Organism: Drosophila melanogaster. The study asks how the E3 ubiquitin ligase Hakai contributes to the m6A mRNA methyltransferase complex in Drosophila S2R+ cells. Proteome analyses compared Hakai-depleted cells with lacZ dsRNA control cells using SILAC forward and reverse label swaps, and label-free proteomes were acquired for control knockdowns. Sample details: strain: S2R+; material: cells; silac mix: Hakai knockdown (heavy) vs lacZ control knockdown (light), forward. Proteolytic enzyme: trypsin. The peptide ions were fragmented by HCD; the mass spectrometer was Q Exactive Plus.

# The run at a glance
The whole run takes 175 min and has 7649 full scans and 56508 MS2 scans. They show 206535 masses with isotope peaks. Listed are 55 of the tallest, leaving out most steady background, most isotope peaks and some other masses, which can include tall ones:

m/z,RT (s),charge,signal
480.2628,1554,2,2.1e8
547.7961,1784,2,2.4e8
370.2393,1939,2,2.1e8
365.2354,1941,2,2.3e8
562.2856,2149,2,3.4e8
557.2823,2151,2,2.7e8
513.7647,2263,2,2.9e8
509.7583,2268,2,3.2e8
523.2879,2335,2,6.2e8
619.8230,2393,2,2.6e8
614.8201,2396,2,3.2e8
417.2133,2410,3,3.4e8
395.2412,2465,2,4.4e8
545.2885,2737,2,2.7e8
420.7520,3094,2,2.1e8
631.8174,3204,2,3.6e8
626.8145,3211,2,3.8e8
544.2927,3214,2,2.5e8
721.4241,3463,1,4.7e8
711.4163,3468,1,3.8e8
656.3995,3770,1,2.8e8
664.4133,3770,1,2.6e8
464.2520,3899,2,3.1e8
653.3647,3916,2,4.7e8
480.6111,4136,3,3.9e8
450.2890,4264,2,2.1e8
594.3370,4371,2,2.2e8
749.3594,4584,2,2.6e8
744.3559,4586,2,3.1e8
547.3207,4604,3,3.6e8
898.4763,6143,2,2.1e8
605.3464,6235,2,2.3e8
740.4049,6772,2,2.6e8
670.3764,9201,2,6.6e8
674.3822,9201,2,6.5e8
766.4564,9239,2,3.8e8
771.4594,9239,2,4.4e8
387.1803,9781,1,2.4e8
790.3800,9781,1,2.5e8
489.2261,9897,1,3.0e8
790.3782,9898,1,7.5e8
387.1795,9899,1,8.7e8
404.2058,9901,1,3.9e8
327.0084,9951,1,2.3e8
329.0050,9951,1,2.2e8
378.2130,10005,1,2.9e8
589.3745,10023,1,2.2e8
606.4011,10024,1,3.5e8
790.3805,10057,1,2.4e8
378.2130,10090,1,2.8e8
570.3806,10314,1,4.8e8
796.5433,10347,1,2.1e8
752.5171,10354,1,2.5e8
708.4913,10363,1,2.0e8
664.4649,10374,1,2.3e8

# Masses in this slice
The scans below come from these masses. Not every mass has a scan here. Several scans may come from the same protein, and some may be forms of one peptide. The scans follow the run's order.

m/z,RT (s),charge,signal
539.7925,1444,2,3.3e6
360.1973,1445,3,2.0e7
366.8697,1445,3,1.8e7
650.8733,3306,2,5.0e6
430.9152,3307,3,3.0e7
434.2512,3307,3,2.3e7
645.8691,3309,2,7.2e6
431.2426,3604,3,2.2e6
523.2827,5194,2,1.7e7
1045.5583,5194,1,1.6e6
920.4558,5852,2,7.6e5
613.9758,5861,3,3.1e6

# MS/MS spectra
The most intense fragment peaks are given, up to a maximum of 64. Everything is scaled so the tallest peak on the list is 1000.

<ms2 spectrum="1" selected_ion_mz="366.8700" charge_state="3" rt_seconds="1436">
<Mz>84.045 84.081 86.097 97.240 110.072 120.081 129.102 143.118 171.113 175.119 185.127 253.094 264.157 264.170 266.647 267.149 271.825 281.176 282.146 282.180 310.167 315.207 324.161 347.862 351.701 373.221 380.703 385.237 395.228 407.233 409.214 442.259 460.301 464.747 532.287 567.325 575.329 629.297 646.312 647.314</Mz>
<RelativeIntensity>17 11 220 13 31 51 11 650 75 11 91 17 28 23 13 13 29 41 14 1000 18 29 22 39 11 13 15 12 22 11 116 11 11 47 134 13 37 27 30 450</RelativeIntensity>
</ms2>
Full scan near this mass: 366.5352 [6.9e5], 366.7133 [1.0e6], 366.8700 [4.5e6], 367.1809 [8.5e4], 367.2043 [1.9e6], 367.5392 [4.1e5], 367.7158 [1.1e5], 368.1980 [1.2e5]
Fragment ions: y2 282.180, a2 143.118, Imm-L/I 86.097, int. DHIR[+10.0083] 532.287, b7 2+ 409.214, y1 185.127, b2 171.113, y7 2+ 464.747, y8 3+ 347.862, Imm-H 110.072, y6 3+ 271.825, y2-H2O 264.170, int. IR[+10.0083]D 395.228, y7 3+ 310.167, int. DH 253.094, int. R[+10.0083]D 282.146, y6 2+ 407.233, b6 2+ 351.701
Proposed sequence: GIDHIR[+10.0083]DPR[+10.0083], firm, 98%

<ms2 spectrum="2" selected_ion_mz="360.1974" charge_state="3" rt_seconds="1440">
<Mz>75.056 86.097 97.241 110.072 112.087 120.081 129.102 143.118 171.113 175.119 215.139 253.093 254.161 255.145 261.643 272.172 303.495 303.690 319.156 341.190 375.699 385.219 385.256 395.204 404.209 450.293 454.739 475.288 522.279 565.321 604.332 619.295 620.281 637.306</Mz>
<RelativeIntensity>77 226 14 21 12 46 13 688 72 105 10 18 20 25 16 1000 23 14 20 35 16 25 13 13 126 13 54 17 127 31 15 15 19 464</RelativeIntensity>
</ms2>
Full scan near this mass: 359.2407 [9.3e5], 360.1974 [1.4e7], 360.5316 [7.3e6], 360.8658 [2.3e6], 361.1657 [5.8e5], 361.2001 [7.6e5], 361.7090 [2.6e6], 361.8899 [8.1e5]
Compared with scan 1, the neutral mass is about 20.02 Da lighter. Recurring here: that scan's b2. Moved by the same mass, divided by the ion's charge: that scan's y7 2+ to 454.739, y7 3+ to 303.495, y8 3+ to 341.190.
Fragment ions: y2 272.172, a2 143.118, Imm-L/I 86.097, int. DHIR 522.279, b7 2+ 404.209, y1 175.119, b2 171.113, y7 2+ 454.739, y8 3+ 341.190, int. IRD 385.219, y2-NH3 255.145, y7 3+ 303.495, Imm-H 110.072, y2-H2O 254.161, int. DH 253.093, b7-H2O 2+ 395.204, Imm-R-NH3 112.087
Proposed sequence: GIDHIRDPR, good, 90%

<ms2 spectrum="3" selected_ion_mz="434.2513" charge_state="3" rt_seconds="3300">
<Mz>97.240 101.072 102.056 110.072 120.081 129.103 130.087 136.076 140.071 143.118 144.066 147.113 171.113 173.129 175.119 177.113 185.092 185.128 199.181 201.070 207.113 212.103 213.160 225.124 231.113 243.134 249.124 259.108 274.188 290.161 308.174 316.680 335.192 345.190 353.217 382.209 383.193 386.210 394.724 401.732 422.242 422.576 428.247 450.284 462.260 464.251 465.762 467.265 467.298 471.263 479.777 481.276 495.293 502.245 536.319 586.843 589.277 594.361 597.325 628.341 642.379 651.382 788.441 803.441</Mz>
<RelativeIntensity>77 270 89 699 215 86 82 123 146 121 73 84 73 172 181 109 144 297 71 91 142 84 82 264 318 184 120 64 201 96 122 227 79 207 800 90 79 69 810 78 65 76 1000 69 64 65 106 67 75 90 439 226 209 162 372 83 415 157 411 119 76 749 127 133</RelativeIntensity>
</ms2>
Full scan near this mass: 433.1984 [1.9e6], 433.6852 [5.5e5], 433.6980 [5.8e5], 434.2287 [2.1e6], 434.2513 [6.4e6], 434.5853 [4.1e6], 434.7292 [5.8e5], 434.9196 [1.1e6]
Fragment ions: parent-H2O 3+ 428.247, y7 2+ 394.724, y3 353.217, y6 651.382, Imm-H 110.072, y9 2+ 479.777, y10 2+ 536.319, y1 185.128, a1 101.072, b6-H2O 2+ 316.680, y4 481.276, b5-H2O 495.293, b7-H2O 2+ 345.190, y5 594.361, b8-NH3 803.441, y7 788.441, int. GIH 308.174, int. LG-CO 143.118, y3 2+ 177.113, b9-H2O 2+ 465.762, y9-NH3 2+ 471.263, b4-H2O 382.209, b2-H2O 212.103, y11 2+ 586.843, b4-NH3 383.193, b8-H2O 2+ 401.732, int. LG 171.113, y7-NH3 2+ 386.210, y4-NH3 464.251
Proposed sequence: QTLGIHGLQPAR[+10.0083], firm, 99%

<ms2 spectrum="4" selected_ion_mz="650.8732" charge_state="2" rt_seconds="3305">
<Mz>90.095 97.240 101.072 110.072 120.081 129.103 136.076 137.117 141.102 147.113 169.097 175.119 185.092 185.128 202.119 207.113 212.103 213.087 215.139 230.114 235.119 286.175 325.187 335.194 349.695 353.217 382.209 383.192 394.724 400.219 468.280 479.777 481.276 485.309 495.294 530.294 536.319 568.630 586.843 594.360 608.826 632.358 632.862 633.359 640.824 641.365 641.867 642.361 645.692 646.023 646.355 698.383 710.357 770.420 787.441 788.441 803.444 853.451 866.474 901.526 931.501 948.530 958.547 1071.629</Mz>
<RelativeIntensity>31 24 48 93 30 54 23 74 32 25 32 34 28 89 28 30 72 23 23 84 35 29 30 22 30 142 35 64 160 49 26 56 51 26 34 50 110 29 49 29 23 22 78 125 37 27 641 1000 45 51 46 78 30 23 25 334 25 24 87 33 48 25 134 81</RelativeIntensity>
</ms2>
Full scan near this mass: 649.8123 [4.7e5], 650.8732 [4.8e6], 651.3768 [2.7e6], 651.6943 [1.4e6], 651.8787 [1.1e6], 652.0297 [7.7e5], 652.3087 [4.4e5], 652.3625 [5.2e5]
Same neutral mass as scan 3, at another charge and at about the same time. The peaks in common include scan 3's y3, y4, y5, y7, y7 2+, y9 2+, y10 2+ and y11 2+.
Fragment ions: parent-NH3 2+ 642.361, parent-H2O 2+ 641.867, y7 788.441, y7 2+ 394.724, y3 353.217, y9 958.547, y10 2+ 536.319, Imm-H 110.072, y1 185.128, b2 230.114, y10 1071.629, b2-H2O 212.103, b4-NH3 383.192, y9 2+ 479.777, y4 481.276, b4 400.219, y11 2+ 586.843, b9-NH3 931.501, a1 101.072, b4-H2O 382.209, b5-H2O 495.294, y8 901.526, int. PA-CO 141.102, int. PA 169.097, b3-H2O 325.187, y5 594.360, a2 202.119, b9 948.530, b8-NH3 803.444, b2-NH3 213.087, int. TL 215.139, b6-H2O 632.358
Proposed sequence: QTLGIHGLQPAR[+10.0083], firm, 99%

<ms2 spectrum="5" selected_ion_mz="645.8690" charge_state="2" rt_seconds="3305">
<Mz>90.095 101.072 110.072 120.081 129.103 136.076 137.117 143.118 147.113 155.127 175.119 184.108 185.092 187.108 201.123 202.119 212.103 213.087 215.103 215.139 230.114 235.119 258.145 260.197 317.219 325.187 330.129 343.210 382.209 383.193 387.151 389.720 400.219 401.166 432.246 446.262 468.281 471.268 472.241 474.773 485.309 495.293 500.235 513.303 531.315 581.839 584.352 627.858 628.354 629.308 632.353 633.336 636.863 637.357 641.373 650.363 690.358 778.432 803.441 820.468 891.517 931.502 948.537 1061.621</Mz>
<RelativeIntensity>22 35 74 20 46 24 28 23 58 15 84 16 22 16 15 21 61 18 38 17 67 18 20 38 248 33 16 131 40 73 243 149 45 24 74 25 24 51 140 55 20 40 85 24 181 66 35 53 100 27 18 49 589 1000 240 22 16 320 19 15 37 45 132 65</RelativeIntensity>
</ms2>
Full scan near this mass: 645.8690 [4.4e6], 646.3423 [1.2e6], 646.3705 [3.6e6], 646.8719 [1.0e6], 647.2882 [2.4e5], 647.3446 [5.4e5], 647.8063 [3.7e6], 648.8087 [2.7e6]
Relative to scan 4, the neutral mass is about 10.01 Da lighter. The peaks in common include that scan's b2 and b4. Shifted by that mass: that scan's y1 to 175.119, y3 to 343.210, y4 to 471.268, y5 to 584.352, y7 to 778.432.
Fragment ions: parent-NH3 2+ 637.357, parent-H2O 2+ 636.863, y7 778.432, y6 641.373, y10 2+ 531.315, y7 2+ 389.720, y3 343.210, y1 175.119, Imm-H 110.072, b4-NH3 383.193, b2 230.114, y11 2+ 581.839, y10 1061.621, b2-H2O 212.103, y4 471.268, b6-NH3 633.336, b4 400.219, b9-NH3 931.502, b4-H2O 382.209, b5-H2O 495.293, y8 891.517, a1 101.072, y5 584.352, b3-H2O 325.187, y8 2+ 446.262, b5 513.303, b6 650.363, a2 202.119, a5 485.309, b8-NH3 803.441, b6-H2O 632.353, b2-NH3 213.087, int. TL 215.139, b7-NH3 690.358, b8 820.468
Proposed sequence: QTLGIHGLQPAR, firm, 99%

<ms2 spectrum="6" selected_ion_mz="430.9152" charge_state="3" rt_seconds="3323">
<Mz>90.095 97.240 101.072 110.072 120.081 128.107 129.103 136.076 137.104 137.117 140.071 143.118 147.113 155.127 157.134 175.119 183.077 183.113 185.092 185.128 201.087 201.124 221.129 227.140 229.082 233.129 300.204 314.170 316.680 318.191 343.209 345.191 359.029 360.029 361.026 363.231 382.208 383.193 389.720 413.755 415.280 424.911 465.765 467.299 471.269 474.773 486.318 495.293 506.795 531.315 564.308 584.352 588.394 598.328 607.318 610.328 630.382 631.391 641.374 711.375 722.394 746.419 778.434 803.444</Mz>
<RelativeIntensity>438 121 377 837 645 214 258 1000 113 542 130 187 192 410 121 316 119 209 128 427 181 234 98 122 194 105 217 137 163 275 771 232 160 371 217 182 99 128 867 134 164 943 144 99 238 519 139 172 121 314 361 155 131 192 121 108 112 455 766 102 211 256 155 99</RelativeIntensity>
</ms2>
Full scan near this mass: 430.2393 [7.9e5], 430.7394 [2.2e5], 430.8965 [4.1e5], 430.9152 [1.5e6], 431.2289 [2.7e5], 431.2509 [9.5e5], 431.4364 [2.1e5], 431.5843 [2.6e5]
Same neutral mass as scan 5, at another charge and at about the same time. Shared peaks include that scan's y1, y3, y4, y5, y6, y7, y7 2+ and y10 2+.
Fragment ions: parent-H2O 3+ 424.911, y7 2+ 389.720, Imm-H 110.072, y3 343.209, y6 641.374, a1 101.072, y1 175.119, y10 2+ 531.315, y4 471.269, b7-H2O 2+ 345.191, b5-H2O 495.293, b6-H2O 2+ 316.680, y7 778.434, y5 584.352, b9-H2O 2+ 465.765, b4-NH3 383.193, b4-H2O 382.208, b8-NH3 803.444
Proposed sequence: QTLGIHGLQPAR, firm, 99%

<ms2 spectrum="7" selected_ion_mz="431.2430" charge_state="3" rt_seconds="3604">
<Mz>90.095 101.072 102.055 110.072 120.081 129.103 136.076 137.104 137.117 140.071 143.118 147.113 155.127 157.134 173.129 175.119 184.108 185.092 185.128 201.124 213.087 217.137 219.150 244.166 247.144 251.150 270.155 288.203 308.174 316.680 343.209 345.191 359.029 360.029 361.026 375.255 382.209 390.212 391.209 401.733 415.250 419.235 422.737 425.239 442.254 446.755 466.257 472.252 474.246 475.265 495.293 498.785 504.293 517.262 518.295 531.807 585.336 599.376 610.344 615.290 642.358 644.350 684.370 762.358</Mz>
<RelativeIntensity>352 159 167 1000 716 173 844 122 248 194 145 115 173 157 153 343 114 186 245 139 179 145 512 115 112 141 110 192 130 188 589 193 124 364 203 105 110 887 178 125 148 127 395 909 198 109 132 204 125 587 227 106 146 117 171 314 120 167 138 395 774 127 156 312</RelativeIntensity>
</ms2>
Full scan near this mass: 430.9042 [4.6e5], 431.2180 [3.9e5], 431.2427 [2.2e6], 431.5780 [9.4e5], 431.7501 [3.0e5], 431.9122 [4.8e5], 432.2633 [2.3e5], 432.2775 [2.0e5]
Compared with scan 6, this peptide measures about 0.98 Da heavier. Recurring here: that scan's y1 and y3. Shifted by that mass, divided by the ion's charge: that scan's y4 to 472.252, y5 to 585.336, y6 to 642.358, y7 2+ to 390.212, y10 2+ to 531.807.
Fragment ions: Imm-H 110.072, parent-H2O 3+ 425.239, y7 2+ 390.212, y6 642.358, y3 343.209, y1 175.119, y10 2+ 531.807, b5-H2O 495.293, y4 472.252, b7-H2O 2+ 345.191, b6-H2O 2+ 316.680, b2-NH3 213.087, a1 101.072, int. IH 251.150, b9-H2O 2+ 466.257, int. GIH 308.174, b8-H2O 2+ 401.733, y5 585.336, b4-H2O 382.209, y8 2+ 446.755
Proposed sequence: QTLGIHGLQ[+0.9840]PAR, firm, 99%

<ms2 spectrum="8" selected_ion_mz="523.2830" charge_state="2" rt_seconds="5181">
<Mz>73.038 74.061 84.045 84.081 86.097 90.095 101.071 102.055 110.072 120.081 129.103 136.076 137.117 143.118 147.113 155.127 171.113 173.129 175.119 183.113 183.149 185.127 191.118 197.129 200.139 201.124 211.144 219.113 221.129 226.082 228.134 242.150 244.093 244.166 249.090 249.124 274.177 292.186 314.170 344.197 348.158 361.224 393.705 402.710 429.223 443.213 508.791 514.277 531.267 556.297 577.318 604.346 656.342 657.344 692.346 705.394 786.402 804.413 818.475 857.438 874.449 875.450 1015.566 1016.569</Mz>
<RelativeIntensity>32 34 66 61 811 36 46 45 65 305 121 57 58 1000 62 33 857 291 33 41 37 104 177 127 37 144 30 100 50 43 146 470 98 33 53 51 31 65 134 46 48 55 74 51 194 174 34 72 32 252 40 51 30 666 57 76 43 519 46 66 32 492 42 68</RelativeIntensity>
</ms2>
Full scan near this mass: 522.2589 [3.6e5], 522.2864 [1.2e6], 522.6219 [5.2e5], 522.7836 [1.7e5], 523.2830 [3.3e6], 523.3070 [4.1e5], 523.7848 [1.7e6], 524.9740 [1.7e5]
Fragment ions: a2 143.118, b2 171.113, Imm-L/I 86.097, y5 657.344, y6 804.413, y7 875.450, b3 242.150, Imm-F 120.081, y4 556.297, y7-H2O 2+ 429.223, int. AF-CO 191.118, y3 443.213, y2 314.170, y1 185.127, int. AF 219.113, y6-H2O 2+ 393.705, parent-H2O 2+ 514.277, Imm-E-H2O 84.045, y7-H2O 857.438, y6 2+ 402.710, int. FT 249.124, int. FT-CO 221.129, Imm-E 102.055, y6-H2O 786.402, Imm-T 74.061
Proposed sequence: GLAFTLEER[+10.0083], firm, 99%

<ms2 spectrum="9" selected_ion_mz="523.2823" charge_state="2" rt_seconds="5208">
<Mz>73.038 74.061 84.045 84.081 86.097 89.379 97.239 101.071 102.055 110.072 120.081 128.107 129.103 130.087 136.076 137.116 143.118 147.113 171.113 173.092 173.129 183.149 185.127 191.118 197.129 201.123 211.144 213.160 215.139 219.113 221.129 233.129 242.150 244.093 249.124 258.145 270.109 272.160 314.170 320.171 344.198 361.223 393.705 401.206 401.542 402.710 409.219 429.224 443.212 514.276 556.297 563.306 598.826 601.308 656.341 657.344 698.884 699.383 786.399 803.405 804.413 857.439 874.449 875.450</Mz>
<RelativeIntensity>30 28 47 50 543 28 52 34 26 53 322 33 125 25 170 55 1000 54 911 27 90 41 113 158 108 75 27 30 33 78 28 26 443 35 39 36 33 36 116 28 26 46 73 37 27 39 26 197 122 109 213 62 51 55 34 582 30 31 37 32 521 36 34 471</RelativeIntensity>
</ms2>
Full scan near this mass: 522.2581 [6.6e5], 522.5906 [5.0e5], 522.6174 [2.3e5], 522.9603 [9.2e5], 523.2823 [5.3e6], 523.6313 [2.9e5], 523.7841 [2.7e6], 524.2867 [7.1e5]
Same precursor as scan 8 and at about the same time. Recurring here: scan 8's y1, y2, y3, y4, y5, y6, y6 2+ and y7.
Fragment ions: a2 143.118, b2 171.113, y5 657.344, Imm-L/I 86.097, y6 804.413, y7 875.450, b3 242.150, Imm-F 120.081, y4 556.297, y7-H2O 2+ 429.224, int. AF-CO 191.118, y3 443.212, y2 314.170, y1 185.127, parent-H2O 2+ 514.276, int. TL-H2O 197.129, int. AF 219.113, y6-H2O 2+ 393.705, Imm-E-H2O 84.045, int. FT 249.124, y6 2+ 402.710, y6-H2O 786.399, y7-H2O 857.439, int. TL 215.139, y5-H2O 2+ 320.171, int. FT-CO 221.129, Imm-T 74.061, Imm-E 102.055
Proposed sequence: GLAFTLEER[+10.0083], firm, 99%

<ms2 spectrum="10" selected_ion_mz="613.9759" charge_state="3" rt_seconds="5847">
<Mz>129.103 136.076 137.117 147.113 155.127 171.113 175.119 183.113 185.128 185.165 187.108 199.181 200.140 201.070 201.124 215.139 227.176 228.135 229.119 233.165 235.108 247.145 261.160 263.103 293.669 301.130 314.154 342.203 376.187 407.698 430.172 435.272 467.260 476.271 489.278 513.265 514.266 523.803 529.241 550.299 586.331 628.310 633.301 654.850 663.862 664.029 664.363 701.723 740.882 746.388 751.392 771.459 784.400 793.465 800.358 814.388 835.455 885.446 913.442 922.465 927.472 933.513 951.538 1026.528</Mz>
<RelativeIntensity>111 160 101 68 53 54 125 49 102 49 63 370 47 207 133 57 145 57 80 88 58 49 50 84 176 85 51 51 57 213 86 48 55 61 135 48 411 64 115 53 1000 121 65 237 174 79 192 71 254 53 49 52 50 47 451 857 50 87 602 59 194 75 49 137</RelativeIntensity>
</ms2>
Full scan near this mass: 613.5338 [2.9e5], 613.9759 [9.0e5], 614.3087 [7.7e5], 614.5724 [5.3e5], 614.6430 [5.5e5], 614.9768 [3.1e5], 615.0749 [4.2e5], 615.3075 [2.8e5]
Fragment ions: y5 586.331, y6 814.388, b8 913.442, b7 800.358, int. II-CO 199.181, y6 2+ 407.698, y7 927.472, y5 2+ 293.669, Imm-Y 136.076, int. II 227.176, b9 1026.528, y4 489.278, int. EV-CO 201.124, y1 175.119, b5 628.310, b4 529.241, a8 885.446, b3 430.172, b2 301.130, int. EV 229.119, int. QV 228.135, int. DII 342.203, int. QV-CO 200.140
Proposed sequence: YHEVVGDIIC[+125.0477]PSQVR, firm, 99%

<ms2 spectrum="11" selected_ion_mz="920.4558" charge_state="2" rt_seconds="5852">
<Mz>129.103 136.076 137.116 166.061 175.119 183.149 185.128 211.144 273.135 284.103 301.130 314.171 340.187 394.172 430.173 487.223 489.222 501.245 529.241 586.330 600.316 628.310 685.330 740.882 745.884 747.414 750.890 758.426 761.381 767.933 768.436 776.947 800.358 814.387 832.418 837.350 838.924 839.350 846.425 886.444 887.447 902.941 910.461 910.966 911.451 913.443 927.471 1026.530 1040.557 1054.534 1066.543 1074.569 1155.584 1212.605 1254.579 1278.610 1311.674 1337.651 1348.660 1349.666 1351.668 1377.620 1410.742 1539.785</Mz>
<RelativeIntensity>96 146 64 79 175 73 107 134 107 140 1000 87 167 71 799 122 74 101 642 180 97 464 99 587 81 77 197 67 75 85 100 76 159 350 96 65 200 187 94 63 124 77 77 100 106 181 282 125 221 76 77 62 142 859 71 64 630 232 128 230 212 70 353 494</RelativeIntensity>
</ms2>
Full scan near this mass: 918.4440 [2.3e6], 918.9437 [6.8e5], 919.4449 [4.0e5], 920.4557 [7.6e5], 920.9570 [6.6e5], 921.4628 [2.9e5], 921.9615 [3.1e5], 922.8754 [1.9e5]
Same neutral mass as scan 10, in a different charge state and at about the same time. The peaks in common include scan 10's b5, b7, b8, b9, y1, y5, y6 and y7.
Fragment ions: b2 301.130, y10 1212.605, b3 430.173, b4 529.241, y11 1311.674, y13 1539.785, b5 628.310, y12 1410.742, y6 814.387, y7 927.471, y8 1040.557, y14 2+ 838.924, b8 913.443, y5 586.330, y1 175.119, b7 800.358, Imm-Y 136.076, y9 1155.584, b9 1026.530, a2 273.135, parent-H2O 2+ 911.451, a4 501.245, b6 685.330, a5 600.316, b10 1254.579
Proposed sequence: YHEVVGDIIC[+125.0477]PSQVR, firm, 99%

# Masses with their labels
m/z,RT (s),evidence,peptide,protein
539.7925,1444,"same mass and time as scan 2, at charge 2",GIDHIRDPR,Men-b
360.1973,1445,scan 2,GIDHIRDPR,Men-b
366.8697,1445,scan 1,GIDHIR[+10.0083]DPR[+10.0083],Men-b
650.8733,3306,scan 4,QTLGIHGLQPAR[+10.0083],Men-b
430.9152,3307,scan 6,QTLGIHGLQPAR,Men-b
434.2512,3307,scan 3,QTLGIHGLQPAR[+10.0083],Men-b
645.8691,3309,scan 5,QTLGIHGLQPAR,Men-b
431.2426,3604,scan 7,QTLGIHGLQ[+0.9840]PAR,Men-b
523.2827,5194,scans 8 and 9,GLAFTLEER[+10.0083],Men-b
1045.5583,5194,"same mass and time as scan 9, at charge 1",GLAFTLEER[+10.0083],Men-b
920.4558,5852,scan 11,YHEVVGDIIC[+125.0477]PSQVR,Men-b
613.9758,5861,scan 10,YHEVVGDIIC[+125.0477]PSQVR,Men-b

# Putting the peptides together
- Scans 1, 2, 3, 4, 5, 6, 7, 8, 9, 10 and 11: 4 peptides of Malic enzyme (Men-b, Q9VB69). These scans cover residues 38-61 and 65-85 of its 617 residues.